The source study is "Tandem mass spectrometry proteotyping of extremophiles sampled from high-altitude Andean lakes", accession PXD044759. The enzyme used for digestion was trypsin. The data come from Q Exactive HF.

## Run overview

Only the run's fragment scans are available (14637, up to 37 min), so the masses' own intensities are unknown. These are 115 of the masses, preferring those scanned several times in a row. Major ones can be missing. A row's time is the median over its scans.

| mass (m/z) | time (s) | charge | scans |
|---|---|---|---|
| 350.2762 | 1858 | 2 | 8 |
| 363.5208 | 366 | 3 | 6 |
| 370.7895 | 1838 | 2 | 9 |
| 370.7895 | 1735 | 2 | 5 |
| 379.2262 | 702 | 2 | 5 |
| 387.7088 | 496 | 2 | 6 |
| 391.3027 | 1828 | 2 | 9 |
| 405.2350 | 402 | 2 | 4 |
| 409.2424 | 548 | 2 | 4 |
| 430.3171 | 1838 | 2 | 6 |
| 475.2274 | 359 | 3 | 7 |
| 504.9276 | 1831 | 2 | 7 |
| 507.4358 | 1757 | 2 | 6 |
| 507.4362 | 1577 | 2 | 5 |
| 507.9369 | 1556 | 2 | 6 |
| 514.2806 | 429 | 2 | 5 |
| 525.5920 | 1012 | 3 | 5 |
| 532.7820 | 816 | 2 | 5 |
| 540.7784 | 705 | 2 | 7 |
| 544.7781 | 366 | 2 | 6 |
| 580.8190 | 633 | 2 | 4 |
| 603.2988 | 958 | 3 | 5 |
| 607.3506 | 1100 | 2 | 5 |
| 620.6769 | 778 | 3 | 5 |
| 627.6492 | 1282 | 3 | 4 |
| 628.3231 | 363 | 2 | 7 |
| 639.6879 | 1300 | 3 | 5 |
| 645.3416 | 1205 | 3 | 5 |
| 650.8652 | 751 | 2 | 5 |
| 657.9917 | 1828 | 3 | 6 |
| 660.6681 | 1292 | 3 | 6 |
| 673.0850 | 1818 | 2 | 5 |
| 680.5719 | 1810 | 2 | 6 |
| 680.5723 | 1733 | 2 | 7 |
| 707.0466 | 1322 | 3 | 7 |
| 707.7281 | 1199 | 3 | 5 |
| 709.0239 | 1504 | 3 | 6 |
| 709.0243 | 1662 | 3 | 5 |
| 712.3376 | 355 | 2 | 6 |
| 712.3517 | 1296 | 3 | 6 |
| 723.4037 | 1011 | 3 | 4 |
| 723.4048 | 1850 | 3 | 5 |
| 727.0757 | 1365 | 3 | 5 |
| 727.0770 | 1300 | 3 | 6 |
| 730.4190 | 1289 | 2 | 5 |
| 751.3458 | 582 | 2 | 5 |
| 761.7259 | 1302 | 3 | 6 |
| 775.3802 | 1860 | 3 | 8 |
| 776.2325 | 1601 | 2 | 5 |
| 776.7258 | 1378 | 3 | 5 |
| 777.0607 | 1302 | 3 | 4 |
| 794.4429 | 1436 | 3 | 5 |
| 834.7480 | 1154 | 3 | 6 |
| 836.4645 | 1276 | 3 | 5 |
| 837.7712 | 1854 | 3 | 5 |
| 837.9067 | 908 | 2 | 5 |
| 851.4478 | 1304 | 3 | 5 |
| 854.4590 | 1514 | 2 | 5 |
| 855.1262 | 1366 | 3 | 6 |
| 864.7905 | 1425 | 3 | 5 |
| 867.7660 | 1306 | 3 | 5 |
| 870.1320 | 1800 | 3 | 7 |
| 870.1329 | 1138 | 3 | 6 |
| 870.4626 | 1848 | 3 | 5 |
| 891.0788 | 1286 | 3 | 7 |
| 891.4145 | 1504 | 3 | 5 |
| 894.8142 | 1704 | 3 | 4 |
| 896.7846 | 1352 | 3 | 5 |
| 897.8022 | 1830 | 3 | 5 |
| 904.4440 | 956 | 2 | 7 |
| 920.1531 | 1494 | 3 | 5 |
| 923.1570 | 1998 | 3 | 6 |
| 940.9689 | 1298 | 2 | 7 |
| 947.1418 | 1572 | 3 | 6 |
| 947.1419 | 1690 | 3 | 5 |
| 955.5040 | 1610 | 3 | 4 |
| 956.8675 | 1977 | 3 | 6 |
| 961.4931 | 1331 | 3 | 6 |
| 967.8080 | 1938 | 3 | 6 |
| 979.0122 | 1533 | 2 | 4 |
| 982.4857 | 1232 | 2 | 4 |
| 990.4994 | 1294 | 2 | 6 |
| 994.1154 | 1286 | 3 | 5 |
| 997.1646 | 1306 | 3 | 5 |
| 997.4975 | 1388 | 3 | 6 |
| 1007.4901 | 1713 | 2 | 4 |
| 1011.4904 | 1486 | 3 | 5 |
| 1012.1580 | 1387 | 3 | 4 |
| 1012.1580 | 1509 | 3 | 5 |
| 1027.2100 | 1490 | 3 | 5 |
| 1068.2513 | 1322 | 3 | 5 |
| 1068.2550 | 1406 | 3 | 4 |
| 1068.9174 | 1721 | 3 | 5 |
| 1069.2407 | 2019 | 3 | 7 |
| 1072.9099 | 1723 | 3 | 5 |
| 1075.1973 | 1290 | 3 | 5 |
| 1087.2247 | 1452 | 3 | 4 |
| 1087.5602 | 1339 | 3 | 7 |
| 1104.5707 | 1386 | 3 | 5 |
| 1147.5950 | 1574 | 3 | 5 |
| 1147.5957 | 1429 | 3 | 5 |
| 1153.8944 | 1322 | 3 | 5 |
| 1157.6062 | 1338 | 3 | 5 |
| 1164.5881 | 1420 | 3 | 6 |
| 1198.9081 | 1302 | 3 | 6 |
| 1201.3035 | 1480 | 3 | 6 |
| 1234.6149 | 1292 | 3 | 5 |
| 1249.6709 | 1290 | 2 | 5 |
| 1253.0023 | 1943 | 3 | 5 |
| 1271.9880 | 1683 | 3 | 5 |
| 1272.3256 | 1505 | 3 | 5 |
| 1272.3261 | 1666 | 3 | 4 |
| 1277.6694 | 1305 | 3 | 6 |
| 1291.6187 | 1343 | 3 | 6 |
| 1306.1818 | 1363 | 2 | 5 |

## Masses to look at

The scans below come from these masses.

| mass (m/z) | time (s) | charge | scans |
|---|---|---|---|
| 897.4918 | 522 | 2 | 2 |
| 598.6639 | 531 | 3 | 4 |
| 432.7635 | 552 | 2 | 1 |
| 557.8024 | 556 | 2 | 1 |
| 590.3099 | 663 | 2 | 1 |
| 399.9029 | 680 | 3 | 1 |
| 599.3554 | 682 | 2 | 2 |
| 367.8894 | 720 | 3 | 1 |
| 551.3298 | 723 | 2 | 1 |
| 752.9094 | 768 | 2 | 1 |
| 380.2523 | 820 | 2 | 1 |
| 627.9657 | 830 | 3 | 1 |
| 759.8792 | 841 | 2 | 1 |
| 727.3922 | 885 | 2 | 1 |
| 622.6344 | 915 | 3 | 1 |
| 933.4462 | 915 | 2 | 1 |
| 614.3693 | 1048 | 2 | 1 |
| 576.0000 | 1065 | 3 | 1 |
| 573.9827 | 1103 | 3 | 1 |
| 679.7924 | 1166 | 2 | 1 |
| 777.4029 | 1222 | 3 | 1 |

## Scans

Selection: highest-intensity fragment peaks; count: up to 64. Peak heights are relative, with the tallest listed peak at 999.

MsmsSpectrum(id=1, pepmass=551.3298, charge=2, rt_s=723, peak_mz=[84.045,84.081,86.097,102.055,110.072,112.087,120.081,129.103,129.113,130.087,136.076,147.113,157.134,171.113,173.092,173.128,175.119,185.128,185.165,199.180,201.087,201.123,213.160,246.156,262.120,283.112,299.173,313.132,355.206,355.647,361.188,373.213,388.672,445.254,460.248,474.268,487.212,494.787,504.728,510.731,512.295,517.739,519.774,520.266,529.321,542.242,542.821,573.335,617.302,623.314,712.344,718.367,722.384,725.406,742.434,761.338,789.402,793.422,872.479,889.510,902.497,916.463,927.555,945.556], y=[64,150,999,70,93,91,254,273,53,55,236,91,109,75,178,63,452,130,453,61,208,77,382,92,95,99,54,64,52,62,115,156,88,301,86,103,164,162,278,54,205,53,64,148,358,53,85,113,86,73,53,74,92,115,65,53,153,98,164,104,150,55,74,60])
Sequences that fit: {"LVFNVPTRR": "50%", "IVFNVPTRR": "50%"}
The I/L forms fit the peaks equally well.
Fragment annotation (best match):
86.097: L/I immonium
112.087: R-17 immonium
120.081: F immonium
129.113: R immonium
175.119: y1
185.165: a2
213.160: b2
262.120: int(FN)
355.206: int(PTR)
361.188: int(VFN)
445.254: y7^2+
474.268: b4
494.787: y8^2+
512.295: y4-17
529.321: y4
542.821: p-17^2+
573.335: b5
725.406: y6-17
742.434: y6
872.479: y7-17
889.510: y7

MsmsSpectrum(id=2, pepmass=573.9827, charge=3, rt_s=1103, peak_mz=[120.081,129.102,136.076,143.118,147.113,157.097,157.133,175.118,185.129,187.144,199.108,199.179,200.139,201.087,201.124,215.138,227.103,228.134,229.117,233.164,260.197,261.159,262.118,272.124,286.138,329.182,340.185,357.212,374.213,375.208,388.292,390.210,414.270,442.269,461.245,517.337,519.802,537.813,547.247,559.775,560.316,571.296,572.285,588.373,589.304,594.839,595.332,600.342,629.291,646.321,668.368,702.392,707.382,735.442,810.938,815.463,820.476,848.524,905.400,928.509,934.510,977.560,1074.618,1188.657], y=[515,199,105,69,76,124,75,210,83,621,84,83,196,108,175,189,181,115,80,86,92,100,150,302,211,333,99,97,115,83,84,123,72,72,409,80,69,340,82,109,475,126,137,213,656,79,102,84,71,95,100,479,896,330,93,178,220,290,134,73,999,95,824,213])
Sequences that fit: {"VGDLFNPELFAEKLK": "99%"}
Fragment annotation:
120.081: F immonium
129.102: a2
147.113: y1
157.097: b2
260.197: y2
272.124: b3
286.138: int(GDL)
329.182: int(AEK)
340.185: int(PEL)
388.292: y3
442.269: int(AEKL)
517.337: y4
537.813: y9^2+
588.373: y5
594.839: y10^2+
629.291: b6-17
646.321: b6
668.368: y11^2+
735.442: y6
810.938: y14^2+
848.524: y7
977.560: y8
1074.618: y9
1188.657: y10

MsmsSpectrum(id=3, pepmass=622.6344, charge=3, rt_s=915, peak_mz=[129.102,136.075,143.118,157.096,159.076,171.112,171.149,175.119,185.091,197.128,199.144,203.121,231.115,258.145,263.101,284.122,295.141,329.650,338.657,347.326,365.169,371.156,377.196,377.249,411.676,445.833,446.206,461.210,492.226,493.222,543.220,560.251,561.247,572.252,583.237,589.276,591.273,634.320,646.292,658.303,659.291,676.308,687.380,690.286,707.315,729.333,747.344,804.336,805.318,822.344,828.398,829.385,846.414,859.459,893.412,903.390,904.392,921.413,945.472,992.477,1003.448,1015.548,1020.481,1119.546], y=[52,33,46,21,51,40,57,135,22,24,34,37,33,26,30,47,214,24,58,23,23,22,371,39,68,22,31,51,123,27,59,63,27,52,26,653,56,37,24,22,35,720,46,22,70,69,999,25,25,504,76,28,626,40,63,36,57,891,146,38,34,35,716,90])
Sequences that fit: {"KGEMNFDVVVASPDAMR": "99%"}
Fragment annotation:
143.118: int(VA-28)
157.096: int(SP-28)
159.076: int(AS)
171.112: int(VA)
171.149: int(VV-28)
175.119: y1
185.091: int(SP)
199.144: int(VV)
258.145: int(VAS)
263.101: int(FD)
284.122: int(PDA)
295.141: y5^2+
329.650: y6-18^2+
338.657: y6^2+
365.169: y7-18^2+
371.156: int(ASPD)
377.196: y3
411.676: b7^2+
446.206: b4
461.210: b8^2+
492.226: y4
543.220: b5-17
560.251: b5
572.252: y5-17
589.276: y5
658.303: y6-18
676.308: y6
690.286: b6-17
707.315: b6
729.333: y7-18
747.344: y7
804.336: b7-18
805.318: b7-17
822.344: b7
828.398: y8-18
829.385: y8-17
846.414: y8
893.412: a8
904.392: b8-17
921.413: b8
1003.448: b9-17
1020.481: b9
1119.546: b10

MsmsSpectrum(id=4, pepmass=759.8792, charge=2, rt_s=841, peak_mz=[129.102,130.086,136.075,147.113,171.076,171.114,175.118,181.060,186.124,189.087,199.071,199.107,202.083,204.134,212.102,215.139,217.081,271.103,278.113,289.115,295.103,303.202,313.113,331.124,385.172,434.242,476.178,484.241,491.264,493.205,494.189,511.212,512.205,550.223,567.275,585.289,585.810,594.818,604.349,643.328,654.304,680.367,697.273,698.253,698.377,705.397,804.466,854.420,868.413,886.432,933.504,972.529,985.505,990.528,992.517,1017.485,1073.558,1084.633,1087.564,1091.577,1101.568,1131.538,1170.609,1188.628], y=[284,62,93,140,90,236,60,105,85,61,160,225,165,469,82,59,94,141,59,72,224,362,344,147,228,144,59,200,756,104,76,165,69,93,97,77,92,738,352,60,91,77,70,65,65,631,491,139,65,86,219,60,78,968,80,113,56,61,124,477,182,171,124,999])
Sequences that fit: {"ESNPTGEVTIGMVGK": "99%"}
Fragment annotation:
129.102: y1-18
130.086: y1-17
147.113: y1
171.114: int(IG)
186.124: y2-18
189.087: a2
199.071: b2-18
199.107: int(PT)
202.083: int(SN)
204.134: y2
212.102: int(NP)
215.139: int(TI)
217.081: b2
303.202: y3
313.113: b3-18
331.124: b3
385.172: int(PTGE)
434.242: y4
484.241: int(PTGEV)
491.264: y5
511.212: b5-18
585.289: int(PTGEVT)
585.810: y12-18^2+
594.818: y12^2+
604.349: y6
643.328: y13-17^2+
697.273: b7-18
705.397: y7
804.466: y8
933.504: y9
990.528: y10
1073.558: y11-18
1091.577: y11
1170.609: y12-18
1188.628: y12

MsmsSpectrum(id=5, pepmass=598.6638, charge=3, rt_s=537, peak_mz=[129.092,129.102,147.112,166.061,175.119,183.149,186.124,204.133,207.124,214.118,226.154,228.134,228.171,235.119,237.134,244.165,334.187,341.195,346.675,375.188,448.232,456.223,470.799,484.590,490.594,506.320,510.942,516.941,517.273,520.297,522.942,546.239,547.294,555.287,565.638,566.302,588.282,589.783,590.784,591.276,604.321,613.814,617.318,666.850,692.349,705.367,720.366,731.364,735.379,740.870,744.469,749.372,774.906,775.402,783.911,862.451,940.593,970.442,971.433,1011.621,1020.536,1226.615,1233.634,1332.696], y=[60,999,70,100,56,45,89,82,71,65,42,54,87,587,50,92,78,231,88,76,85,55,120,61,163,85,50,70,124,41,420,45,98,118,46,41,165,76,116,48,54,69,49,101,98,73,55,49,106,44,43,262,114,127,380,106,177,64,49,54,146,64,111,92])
Sequences that fit: {"VKPHVNVGTIGHVDHGK": "99%"}
Fragment annotation:
129.102: y1-18
147.112: y1
186.124: y2-18
204.133: y2
228.171: b2
334.187: int(PHV)
341.195: y3
346.675: y6^2+
375.188: y7^2+
448.232: int(PHVN)
456.223: y4
490.594: y14^3+
522.942: y15^3+
547.294: int(PHVNV)
555.287: y5
565.638: y16^3+
604.321: int(PHVNVG)
617.318: y12^2+
666.850: y13^2+
692.349: y6
731.364: y7-18
735.379: y14^2+
749.372: y7
774.906: y15-18^2+
775.402: y15-17^2+
783.911: y15^2+
862.451: y8
1020.536: y10
1233.634: y12
1332.696: y13

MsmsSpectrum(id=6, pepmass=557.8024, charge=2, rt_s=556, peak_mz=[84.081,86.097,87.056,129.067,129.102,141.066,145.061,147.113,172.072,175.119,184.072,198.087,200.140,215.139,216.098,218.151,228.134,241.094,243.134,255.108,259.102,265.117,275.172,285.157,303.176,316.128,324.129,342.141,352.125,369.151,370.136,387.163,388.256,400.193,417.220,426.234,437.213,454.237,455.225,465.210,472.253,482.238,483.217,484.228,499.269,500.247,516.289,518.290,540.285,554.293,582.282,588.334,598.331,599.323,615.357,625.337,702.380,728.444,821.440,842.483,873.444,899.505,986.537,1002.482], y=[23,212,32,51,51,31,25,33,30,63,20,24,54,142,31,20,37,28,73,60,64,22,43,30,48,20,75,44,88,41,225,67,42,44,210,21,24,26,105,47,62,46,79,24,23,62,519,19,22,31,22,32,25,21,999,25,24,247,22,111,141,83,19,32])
Sequences that fit: {"AGSGNIVVNQR": "99%"}
Fragment annotation:
86.097: L/I immonium
87.056: N immonium
129.067: b2
145.061: int(GS)
172.072: int(GN)
175.119: y1
198.087: b3-18
200.140: int(NI-28)
216.098: b3
228.134: int(NI)
241.094: int(SGN-18)
255.108: b4-18
259.102: int(SGN)
285.157: int(GNI)
303.176: y2
316.128: int(GSGN)
369.151: b5-18
370.136: b5-17
387.163: b5
400.193: y3-17
417.220: y3
472.253: a6
482.238: b6-18
483.217: b6-17
500.247: b6
516.289: y4
582.282: b7-17
598.331: y5-17
615.357: y5
728.444: y6
842.483: y7
899.505: y8
986.537: y9
Further peaks fit a co-eluting peptide: LEGNNAELGAK, 2+, precursor 558.29. Ions: y1 147.113, y2 218.151, b2 243.134, y3 275.172, y4 388.256, y6 588.334, y7 702.380, y9 873.444, y10 1002.482

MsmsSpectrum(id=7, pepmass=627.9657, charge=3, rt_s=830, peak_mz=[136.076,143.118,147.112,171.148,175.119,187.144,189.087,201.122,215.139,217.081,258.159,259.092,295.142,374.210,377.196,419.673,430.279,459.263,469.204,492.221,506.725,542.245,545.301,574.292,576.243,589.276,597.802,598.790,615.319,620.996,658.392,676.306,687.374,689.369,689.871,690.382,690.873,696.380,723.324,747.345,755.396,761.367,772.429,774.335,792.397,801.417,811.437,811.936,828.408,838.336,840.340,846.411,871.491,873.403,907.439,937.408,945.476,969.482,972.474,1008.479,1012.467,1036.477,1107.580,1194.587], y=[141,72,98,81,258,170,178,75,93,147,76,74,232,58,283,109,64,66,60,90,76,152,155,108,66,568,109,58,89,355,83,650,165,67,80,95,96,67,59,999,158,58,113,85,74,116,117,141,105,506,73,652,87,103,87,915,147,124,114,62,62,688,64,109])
Relative to scan 3, this peptide measures about 15.99 Da heavier. The peaks in common include that scan's y1, y3, y4, y5, y5^2+, y6, y7 and y8. Moved by the same mass, divided by the ion's charge: scan 3's b5 to 576.243, b7 to 838.336, b7^2+ to 419.673, b8 to 937.408, b8^2+ to 469.204.
Sequences that fit: {"KGEM[+15.9949]NFDVVVASPDAMR": "99%"}
Fragment annotation:
175.119: y1
295.142: y5^2+
377.196: y3
419.673: b7^2+
469.204: b8^2+
492.221: y4
576.243: b5
589.276: y5
676.306: y6
747.345: y7
828.408: y8-18
838.336: b7
846.411: y8
873.403: b8-64
937.408: b8
945.476: y9
972.474: b9-64
1008.479: a9
1036.477: b9

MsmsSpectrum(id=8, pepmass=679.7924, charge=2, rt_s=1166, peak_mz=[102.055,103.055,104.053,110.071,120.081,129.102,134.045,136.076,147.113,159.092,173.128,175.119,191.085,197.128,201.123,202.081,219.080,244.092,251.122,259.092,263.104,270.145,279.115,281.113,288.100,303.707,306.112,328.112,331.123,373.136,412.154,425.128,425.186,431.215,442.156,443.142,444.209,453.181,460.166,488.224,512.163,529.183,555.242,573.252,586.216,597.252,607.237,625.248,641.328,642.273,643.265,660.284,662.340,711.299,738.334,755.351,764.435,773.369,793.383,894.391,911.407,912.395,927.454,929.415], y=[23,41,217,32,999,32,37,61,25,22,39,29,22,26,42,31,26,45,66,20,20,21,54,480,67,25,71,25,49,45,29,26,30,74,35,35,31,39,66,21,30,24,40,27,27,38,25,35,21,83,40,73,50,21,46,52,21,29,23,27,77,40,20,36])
Sequences that fit: {"ISNEESISSMFD": "95%"}
Fragment annotation:
102.055: E immonium
104.053: M immonium
120.081: F immonium
134.045: y1
173.128: a2
191.085: int(SM-28)
201.123: b2
202.081: int(SN)
219.080: int(SM)
244.092: int(NE)
251.122: int(MF-28)
259.092: int(EE)
263.104: y2-18
279.115: int(MF)
281.113: y2
288.100: int(SSM-18)
306.112: int(SSM)
331.123: int(SNE)
373.136: int(NEE)
412.154: y3
444.209: b4
453.181: int(SSMF)
460.166: int(SNEE)
555.242: b5-18
573.252: b5
586.216: y5
642.273: b6-18
660.284: b6
755.351: b7-18
773.369: b7
929.415: b9-18

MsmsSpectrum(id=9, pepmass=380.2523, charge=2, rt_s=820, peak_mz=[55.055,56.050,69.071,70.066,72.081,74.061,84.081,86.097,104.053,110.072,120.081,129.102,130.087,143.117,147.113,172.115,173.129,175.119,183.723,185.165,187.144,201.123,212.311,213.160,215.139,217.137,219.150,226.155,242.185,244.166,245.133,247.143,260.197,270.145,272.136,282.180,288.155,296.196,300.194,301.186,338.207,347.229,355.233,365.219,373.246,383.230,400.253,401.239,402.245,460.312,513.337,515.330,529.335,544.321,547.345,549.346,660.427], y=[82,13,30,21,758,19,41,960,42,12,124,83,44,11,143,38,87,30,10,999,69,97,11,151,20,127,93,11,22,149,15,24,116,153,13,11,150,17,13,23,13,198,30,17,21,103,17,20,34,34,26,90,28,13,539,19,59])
Sequences that fit: {"VISLSIK": "98%"}
Fragment annotation:
72.081: V immonium
84.081: K-17 immonium
86.097: L/I immonium
129.102: y1-18
130.087: y1-17
147.113: y1
173.129: int(IS-28)
185.165: a2
201.123: int(IS)
213.160: b2
242.185: y2-18
260.197: y2
270.145: int(SLS-18)
282.180: b3-18
288.155: int(SLS)
300.194: b3
347.229: y3
401.239: int(ISLS)
460.312: y4
529.335: y5-18
547.345: y5
660.427: y6

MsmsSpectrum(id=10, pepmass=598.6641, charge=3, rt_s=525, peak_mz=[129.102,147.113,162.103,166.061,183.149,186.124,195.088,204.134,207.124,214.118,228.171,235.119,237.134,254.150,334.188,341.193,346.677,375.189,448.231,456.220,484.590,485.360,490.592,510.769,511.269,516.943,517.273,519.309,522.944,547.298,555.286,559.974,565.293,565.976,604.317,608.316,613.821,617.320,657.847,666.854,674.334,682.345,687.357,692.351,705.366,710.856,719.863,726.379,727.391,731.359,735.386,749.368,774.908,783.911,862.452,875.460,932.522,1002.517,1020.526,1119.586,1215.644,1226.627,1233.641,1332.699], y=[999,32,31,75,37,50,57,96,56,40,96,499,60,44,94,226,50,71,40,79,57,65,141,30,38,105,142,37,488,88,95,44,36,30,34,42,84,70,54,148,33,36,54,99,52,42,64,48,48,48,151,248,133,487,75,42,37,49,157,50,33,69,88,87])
Same precursor as scan 5 and at about the same time. Shared peaks include that scan's y12, y12^2+, y13, y13^2+, y14^2+, y14^3+, y15^2+ and y15^3+.
Sequences that fit: {"VKPHVNVGTIGHVDHGK": "99%"}
Fragment annotation:
129.102: y1-18
147.113: y1
186.124: y2-18
195.088: int(GH)
204.134: y2
207.124: int(PH-28)
214.118: int(VN)
228.171: b2
235.119: int(PH)
237.134: int(HV)
334.188: int(PHV)
341.193: y3
346.677: y6^2+
375.189: y7^2+
448.231: int(PHVN)
456.220: y4
490.592: y14^3+
510.769: y10^2+
511.269: y10^2+ 13C
522.944: y15^3+
547.298: int(PHVNV)
555.286: y5
604.317: int(PHVNVG)
608.316: y12-18^2+
617.320: y12^2+
657.847: y13-18^2+
666.854: y13^2+
674.334: y6-18
692.351: y6
726.379: y14-18^2+
727.391: b14^2+
731.359: y7-18
735.386: y14^2+
749.368: y7
774.908: y15-18^2+
783.911: y15^2+
862.452: y8
932.522: b9
1002.517: y10-18
1020.526: y10
1119.586: y11
1233.641: y12
1332.699: y13

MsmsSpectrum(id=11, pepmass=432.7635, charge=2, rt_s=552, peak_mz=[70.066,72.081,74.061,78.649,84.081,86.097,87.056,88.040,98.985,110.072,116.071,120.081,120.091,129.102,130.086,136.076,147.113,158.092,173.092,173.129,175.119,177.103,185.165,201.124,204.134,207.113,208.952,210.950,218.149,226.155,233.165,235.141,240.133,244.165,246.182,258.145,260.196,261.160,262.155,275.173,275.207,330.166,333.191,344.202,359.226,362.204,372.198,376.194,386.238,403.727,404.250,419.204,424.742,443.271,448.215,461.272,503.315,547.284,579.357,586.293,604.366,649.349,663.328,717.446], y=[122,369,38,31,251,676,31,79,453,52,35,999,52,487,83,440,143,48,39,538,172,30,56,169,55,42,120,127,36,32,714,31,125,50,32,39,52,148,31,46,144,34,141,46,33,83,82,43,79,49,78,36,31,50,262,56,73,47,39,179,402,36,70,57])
Sequences that fit: {"FLTVEKK": "95%"}
Fragment annotation:
72.081: V immonium
74.061: T immonium
84.081: K-17 immonium
86.097: L/I immonium
120.081: F immonium
129.102: y1-18
130.086: y1-17
147.113: y1
173.129: int(TV-28)
201.124: int(TV)
233.165: a2
240.133: int(EK-18)
258.145: int(EK)
261.160: b2
275.207: y2
330.166: int(TVE)
344.202: b3-18
359.226: y6^2+
362.204: b3
386.238: y3-18
404.250: y3
443.271: b4-18
461.272: b4
503.315: y4
604.366: y5
717.446: y6

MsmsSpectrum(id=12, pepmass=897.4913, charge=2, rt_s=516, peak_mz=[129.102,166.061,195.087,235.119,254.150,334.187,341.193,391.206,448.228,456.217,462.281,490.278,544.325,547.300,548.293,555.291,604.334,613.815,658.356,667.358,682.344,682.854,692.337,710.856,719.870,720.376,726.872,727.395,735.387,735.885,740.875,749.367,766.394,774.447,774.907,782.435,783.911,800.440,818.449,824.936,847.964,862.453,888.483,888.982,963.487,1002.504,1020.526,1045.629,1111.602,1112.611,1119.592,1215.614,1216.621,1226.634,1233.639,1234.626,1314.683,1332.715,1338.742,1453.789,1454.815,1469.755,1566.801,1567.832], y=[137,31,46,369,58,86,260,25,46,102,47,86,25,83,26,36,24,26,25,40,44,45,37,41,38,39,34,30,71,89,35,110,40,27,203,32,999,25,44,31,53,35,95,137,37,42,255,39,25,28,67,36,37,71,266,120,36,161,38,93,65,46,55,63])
The same neutral mass as scan 5, at another charge and at about the same time. Recurring here: that scan's y6, y7, y8, y10, y12, y13, y14^2+ and y15^2+.
Sequences that fit: {"VKPHVNVGTIGHVDHGK": "99%"}
Fragment annotation:
129.102: y1-18
195.087: int(GH)
235.119: int(PH)
334.187: int(PHV)
341.193: y3
448.228: int(PHVN)
456.217: y4
462.281: b4
544.325: b5-17
547.300: int(PHVNV)
555.291: y5
658.356: b6-17
692.337: y6
726.872: y14-17^2+
727.395: b14^2+
735.387: y14^2+
735.885: y14^2+ 13C
749.367: y7
774.447: b7
774.907: y15-18^2+
783.911: y15^2+
847.964: y16^2+
862.453: y8
888.483: p-18^2+
888.982: p-17^2+
963.487: y9
1002.504: y10-18
1020.526: y10
1045.629: b10
1119.592: y11
1215.614: y12-18
1216.621: y12-17
1233.639: y12
1314.683: y13-18
1332.715: y13
1338.742: b13
1453.789: b14
1469.755: y14
1566.801: y15

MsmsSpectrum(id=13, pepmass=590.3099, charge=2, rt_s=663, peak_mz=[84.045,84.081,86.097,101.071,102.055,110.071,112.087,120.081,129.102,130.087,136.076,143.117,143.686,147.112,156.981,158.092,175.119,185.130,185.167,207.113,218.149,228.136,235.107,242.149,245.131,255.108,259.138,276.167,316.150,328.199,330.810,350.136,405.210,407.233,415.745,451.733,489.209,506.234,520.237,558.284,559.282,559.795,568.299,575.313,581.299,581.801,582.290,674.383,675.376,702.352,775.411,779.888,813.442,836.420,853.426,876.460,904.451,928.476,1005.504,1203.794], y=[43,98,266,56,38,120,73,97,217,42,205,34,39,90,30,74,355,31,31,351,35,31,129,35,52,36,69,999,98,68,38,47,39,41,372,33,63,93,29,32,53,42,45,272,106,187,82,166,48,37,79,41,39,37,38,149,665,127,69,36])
Sequences that fit: {"SFDRVGIETR": "99%"}
Fragment annotation:
84.045: E-18 immonium
86.097: L/I immonium
102.055: E immonium
112.087: R-17 immonium
120.081: F immonium
158.092: y1-17
175.119: y1
207.113: a2
235.107: b2
259.138: y2-17
276.167: y2
350.136: b3
405.210: y3
407.233: y7-17^2+
415.745: y7^2+
489.209: b4-17
506.234: b4
558.284: y5-17
575.313: y5
581.299: p-18^2+
581.801: p-17^2+
674.383: y6
775.411: b7
876.460: a8
904.451: b8
928.476: y8-17
1005.504: b9

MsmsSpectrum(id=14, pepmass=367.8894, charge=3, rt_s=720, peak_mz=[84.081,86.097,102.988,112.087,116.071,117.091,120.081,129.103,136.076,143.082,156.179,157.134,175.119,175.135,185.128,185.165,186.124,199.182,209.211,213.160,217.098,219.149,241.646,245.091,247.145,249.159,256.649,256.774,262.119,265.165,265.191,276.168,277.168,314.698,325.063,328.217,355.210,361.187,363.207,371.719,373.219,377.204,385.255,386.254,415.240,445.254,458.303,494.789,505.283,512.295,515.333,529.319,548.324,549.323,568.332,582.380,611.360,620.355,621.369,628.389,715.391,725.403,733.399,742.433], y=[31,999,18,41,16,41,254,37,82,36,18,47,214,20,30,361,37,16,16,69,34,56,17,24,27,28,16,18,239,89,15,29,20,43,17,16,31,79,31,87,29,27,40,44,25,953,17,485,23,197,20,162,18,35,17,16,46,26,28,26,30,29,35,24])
Sequences that fit: {"LVFNVPTRR": "50%", "IVFNVPTRR": "50%"}
The I/L forms fit the peaks equally well.
Fragment annotation (best match):
86.097: L/I immonium
112.087: R-17 immonium
120.081: F immonium
175.119: y1
185.165: a2
213.160: b2
219.149: int(VF-28)
247.145: int(VF)
256.649: y4-17^2+
262.119: int(FN)
265.165: y4^2+
314.698: y5^2+
355.210: int(PTR)
361.187: int(VFN)
363.207: y6-17^2+
371.719: y6^2+
415.240: y3-17
445.254: y7^2+
494.789: y8^2+
512.295: y4-17
529.319: y4
611.360: y5-17
628.389: y5
725.403: y6-17
742.433: y6

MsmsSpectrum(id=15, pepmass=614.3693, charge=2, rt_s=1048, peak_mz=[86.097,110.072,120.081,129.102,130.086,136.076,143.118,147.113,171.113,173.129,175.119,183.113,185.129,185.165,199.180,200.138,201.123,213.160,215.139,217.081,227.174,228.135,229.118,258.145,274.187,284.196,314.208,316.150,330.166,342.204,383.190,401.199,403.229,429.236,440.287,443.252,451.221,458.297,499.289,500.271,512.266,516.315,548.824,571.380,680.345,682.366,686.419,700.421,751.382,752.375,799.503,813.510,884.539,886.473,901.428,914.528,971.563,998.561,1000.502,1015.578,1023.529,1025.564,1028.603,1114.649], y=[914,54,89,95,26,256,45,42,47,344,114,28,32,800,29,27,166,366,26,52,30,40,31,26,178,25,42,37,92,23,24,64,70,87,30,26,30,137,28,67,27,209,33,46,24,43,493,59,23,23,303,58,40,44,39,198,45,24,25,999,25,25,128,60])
Sequences that fit: {"IVTDLAVLEVR": "99%"}
Fragment annotation:
86.097: L/I immonium
143.118: int(AV-28)
171.113: int(AV)
173.129: int(VT-28)
175.119: y1
183.113: int(VT-18)
185.129: int(LA)
185.165: a2
201.123: int(VT)
213.160: b2
217.081: int(TD)
229.118: int(DL)
274.187: y2
284.196: int(LAV)
314.208: b3
316.150: int(VTD)
330.166: int(TDL)
342.204: int(VLE)
403.229: y3
429.236: b4
499.289: y4-17
516.315: y4
548.824: y10-18^2+
686.419: y6
799.503: y7
914.528: y8
1015.578: y9
1114.649: y10

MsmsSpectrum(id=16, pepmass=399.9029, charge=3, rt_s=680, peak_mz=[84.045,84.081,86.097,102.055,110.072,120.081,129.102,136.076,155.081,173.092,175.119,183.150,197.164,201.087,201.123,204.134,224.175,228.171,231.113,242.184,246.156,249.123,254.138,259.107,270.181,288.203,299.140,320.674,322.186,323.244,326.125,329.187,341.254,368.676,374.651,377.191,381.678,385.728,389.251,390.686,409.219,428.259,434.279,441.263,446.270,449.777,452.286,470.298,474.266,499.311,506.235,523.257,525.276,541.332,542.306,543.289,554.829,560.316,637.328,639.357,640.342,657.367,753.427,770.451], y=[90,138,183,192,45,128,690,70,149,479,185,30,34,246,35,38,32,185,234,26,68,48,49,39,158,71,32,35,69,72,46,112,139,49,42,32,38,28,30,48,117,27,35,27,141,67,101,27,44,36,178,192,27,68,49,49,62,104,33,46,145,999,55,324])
Sequences that fit: {"AEVKLPNGTLR": "50%", "AEVKLPNGTIR": "50%"}
The I/L forms fit the peaks equally well.
Fragment annotation (best match):
84.045: E-18 immonium
84.081: K-17 immonium
86.097: L/I immonium
102.055: E immonium
173.092: a2
175.119: y1
201.087: b2
228.171: int(VK)
242.184: int(KL)
288.203: y2
320.674: y6-17^2+
329.187: y6^2+
341.254: int(VKL)
385.728: y7^2+
389.251: y3
428.259: y4-18
441.263: y8-17^2+
446.270: y4
449.777: y8^2+
470.298: int(EVKL)
499.311: y9^2+
541.332: b5
542.306: y5-18
543.289: y5-17
554.829: y10-18^2+
560.316: y5
639.357: y6-18
640.342: y6-17
657.367: y6
753.427: y7-17
770.451: y7

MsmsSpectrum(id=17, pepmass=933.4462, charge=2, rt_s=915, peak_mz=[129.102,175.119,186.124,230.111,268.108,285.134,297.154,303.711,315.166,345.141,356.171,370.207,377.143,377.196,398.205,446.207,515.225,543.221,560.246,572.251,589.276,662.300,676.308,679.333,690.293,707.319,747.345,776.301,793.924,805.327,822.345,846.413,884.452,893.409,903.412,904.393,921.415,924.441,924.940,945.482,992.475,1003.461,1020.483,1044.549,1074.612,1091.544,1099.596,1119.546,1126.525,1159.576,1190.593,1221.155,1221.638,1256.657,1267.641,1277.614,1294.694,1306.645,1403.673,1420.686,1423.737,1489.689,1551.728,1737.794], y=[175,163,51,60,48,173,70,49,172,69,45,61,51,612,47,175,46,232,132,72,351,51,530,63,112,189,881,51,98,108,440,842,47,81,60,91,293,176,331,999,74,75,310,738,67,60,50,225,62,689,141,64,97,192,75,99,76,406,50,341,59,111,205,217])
The same neutral mass as scan 3, in a different charge state and at about the same time. Recurring here: scan 3's b9, b10, y1, y3, y5, y6, y7 and y8.
Sequences that fit: {"KGEMNFDVVVASPDAMR": "99%"}
Fragment annotation:
175.119: y1
186.124: b2
297.154: b3-18
315.166: b3
377.143: int(NFD)
377.196: y3
446.207: b4
543.221: b5-17
560.246: b5
572.251: y5-17
589.276: y5
676.308: y6
690.293: b6-17
707.319: b6
747.345: y7
822.345: b7
846.413: y8
904.393: b8-17
921.415: b8
924.441: p-18^2+
924.940: p-17^2+
945.482: y9
1003.461: b9-17
1020.483: b9
1044.549: y10
1119.546: b10
1159.576: y11
1190.593: b11
1277.614: b12
1306.645: y12
1403.673: y13-17
1420.686: y13
1489.689: b14
1551.728: y14
1737.794: y16
Further peaks fit a co-eluting peptide: TQDVEGYSALQVTAGTVK, 2+, precursor 933.98. Ions: b2 230.111, b3 345.141, y11 1074.612, y13 1294.694, y14 1423.737

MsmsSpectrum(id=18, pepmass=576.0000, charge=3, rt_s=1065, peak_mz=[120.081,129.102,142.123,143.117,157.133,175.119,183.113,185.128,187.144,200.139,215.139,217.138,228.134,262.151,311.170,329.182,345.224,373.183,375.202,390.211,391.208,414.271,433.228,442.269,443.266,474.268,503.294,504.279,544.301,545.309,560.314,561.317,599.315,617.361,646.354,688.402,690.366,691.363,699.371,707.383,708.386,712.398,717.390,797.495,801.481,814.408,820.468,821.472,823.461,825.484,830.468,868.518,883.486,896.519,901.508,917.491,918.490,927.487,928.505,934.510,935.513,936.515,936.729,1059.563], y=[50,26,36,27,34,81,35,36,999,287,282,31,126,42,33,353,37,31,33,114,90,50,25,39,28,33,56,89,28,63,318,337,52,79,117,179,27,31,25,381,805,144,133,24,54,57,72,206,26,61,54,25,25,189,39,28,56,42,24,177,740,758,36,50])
Sequences that fit: {"AREIELIAIATAEGIR": "90%"}
Fragment annotation:
175.119: y1
345.224: y3
474.268: y4
545.309: y5
599.315: b5
646.354: y6
699.371: y7-18
712.398: b6
717.390: y7
825.484: b7
830.468: y8
896.519: b8
901.508: y9

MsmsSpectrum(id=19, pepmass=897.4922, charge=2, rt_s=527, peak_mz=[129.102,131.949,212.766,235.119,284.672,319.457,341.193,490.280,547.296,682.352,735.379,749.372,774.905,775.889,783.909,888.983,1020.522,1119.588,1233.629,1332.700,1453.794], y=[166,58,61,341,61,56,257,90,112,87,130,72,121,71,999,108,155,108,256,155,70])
Same neutral mass as scan 5, in a different charge state and at about the same time. Shared peaks include scan 5's y3, y7, y10, y12, y13, y14^2+ and y15^2+.
Sequences that fit: {"VKPHVNVGTIGHVDHGK": "99%"}
Fragment annotation:
129.102: y1-18
235.119: int(PH)
341.193: y3
547.296: int(PHVNV)
735.379: y14^2+
749.372: y7
774.905: y15-18^2+
783.909: y15^2+
888.983: p-17^2+
1020.522: y10
1119.588: y11
1233.629: y12
1332.700: y13
1453.794: b14

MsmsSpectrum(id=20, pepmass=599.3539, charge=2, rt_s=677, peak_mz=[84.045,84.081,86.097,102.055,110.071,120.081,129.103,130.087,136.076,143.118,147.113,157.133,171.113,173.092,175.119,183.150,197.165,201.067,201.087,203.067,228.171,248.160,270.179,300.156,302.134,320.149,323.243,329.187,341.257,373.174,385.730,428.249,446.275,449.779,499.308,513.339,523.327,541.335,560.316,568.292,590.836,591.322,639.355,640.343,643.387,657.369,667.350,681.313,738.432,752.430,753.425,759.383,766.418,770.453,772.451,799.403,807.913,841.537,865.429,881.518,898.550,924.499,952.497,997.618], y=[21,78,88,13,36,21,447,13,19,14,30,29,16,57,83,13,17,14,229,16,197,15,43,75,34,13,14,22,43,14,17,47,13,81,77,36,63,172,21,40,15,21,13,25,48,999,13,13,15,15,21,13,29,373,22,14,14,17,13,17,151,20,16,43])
Sequences that fit: {"AEVKLPNGTLR": "50%", "AEVKLPNGTIR": "50%"}
The I/L forms fit the peaks equally well.
Fragment annotation (best match):
84.045: E-18 immonium
84.081: K-17 immonium
86.097: L/I immonium
102.055: E immonium
173.092: a2
175.119: y1
201.087: b2
228.171: int(VK)
300.156: b3
329.187: y6^2+
341.257: int(VKL)
385.730: y7^2+
428.249: b4
446.275: y4
449.779: y8^2+
499.308: y9^2+
513.339: a5
523.327: b5-18
541.335: b5
560.316: y5
590.836: p-17^2+
639.355: y6-18
640.343: y6-17
657.369: y6
752.430: b7
753.425: y7-17
770.453: y7
881.518: y8-17
898.550: y8
997.618: y9

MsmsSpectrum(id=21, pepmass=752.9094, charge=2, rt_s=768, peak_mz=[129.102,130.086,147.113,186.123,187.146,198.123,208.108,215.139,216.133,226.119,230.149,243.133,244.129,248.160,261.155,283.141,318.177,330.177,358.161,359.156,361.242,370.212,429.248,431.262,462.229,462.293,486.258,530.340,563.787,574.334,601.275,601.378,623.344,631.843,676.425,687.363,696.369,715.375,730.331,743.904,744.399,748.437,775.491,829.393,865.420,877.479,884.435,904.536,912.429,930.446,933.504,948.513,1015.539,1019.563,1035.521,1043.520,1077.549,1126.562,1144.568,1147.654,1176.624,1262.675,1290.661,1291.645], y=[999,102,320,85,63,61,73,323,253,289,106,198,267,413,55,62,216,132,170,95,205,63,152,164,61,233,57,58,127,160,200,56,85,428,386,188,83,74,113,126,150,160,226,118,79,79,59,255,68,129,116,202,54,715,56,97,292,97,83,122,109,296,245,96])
Sequences that fit: {"LEDKDEVTLTLTK": "99%"}
Fragment annotation:
129.102: y1-18
130.086: y1-17
147.113: y1
215.139: a2
216.133: int(DK-28)
230.149: y2-18
243.133: b2
244.129: int(DK)
248.160: y2
358.161: b3
359.156: int(DKD)
361.242: y3
462.293: y4
486.258: b4
563.787: b10-18^2+
574.334: y10^2+
601.275: b5
623.344: y11-17^2+
631.843: y11^2+
676.425: y6
687.363: y12-18^2+
696.369: y12^2+
730.331: b6
743.904: p-18^2+
744.399: p-17^2+
775.491: y7
829.393: b7
904.536: y8
912.429: b8-18
930.446: b8
1019.563: y9
1043.520: b9
1126.562: b10-18
1144.568: b10
1147.654: y10
1262.675: y11

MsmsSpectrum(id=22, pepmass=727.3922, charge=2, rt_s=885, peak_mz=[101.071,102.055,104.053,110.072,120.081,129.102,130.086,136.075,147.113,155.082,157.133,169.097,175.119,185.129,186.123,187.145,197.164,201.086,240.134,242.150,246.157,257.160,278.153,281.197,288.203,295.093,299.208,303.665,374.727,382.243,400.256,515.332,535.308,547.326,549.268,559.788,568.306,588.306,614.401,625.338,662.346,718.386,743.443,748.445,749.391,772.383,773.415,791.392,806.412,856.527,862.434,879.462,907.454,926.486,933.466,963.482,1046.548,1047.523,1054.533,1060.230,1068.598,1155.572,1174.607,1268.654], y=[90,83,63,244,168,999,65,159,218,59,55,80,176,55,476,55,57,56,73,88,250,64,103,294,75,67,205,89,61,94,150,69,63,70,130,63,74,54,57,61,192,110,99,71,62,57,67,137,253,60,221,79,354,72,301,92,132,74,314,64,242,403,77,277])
Sequences that fit: {"GKLTFTGSLGDVMK": "99%"}
Fragment annotation:
104.053: M immonium
120.081: F immonium
129.102: y1-18
130.086: y1-17
147.113: y1
169.097: b2-17
186.123: b2
278.153: y2
281.197: b3-18
299.208: b3
382.243: b4-18
400.256: b4
547.326: b5
549.268: y5
662.346: y6
718.386: p-18^2+
749.391: y7
806.412: y8
907.454: y9
1054.533: y10
1155.572: y11
1268.654: y12

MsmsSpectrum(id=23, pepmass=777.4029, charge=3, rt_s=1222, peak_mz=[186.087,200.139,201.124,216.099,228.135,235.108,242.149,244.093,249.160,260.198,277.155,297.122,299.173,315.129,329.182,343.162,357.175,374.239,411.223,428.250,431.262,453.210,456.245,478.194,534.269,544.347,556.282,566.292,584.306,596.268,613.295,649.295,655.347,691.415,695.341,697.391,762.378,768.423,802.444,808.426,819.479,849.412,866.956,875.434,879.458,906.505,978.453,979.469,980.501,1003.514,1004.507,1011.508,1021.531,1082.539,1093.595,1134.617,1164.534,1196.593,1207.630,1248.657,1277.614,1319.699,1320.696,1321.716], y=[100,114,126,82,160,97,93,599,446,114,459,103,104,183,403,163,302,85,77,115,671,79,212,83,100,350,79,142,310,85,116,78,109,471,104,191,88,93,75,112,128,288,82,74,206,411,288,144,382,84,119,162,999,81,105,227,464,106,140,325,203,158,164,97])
Sequences that fit: {"AGDIVGAIANEANIDSQFIGNIK": "99%"}
Fragment annotation:
186.087: int(AN)
200.139: int(NI-28)
216.099: a3
228.135: int(NI)
242.149: int(GAI)
244.093: b3
260.198: y2
297.122: int(ANE-18)
299.173: int(IAN)
315.129: int(ANE)
329.182: a4
343.162: int(NID)
357.175: b4
374.239: y3
428.250: a5
431.262: y4
456.245: b5
478.194: int(DSQF)
544.347: y5
566.292: b7-18
584.306: b7
691.415: y6
697.391: b8
768.423: b9
802.444: y7-17
819.479: y7
906.505: y8
1003.514: y9-18
1004.507: y9-17
1011.508: b11
1021.531: y9
1082.539: b12
1134.617: y10
1196.593: b13
1248.657: y11
1319.699: y12
1320.696: y12 13C

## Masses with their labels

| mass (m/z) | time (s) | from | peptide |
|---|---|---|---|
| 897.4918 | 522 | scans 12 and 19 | VKPHVNVGTIGHVDHGK |
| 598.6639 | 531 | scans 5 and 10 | VKPHVNVGTIGHVDHGK |
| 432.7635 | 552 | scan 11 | FLTVEKK |
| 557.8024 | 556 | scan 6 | AGSGNIVVNQR |
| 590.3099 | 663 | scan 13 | SFDRVGIETR |
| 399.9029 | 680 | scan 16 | AEVKLPNGTLR (I or L uncertain) |
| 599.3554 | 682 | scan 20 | AEVKLPNGTLR (I or L uncertain) |
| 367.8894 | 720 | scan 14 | LVFNVPTRR (I or L uncertain) |
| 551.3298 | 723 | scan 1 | LVFNVPTRR (I or L uncertain) |
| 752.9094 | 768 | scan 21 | LEDKDEVTLTLTK |
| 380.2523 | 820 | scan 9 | VISLSIK |
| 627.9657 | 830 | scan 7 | KGEM[+15.9949]NFDVVVASPDAMR |
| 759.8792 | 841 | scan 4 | ESNPTGEVTIGMVGK |
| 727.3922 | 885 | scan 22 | GKLTFTGSLGDVMK |
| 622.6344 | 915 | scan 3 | KGEMNFDVVVASPDAMR |
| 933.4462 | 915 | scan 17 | KGEMNFDVVVASPDAMR |
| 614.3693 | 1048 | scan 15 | IVTDLAVLEVR |
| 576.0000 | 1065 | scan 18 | AREIELIAIATAEGIR |
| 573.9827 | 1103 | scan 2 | VGDLFNPELFAEKLK |
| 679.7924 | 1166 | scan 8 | ISNEESISSMFD |
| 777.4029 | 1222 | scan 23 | AGDIVGAIANEANIDSQFIGNIK |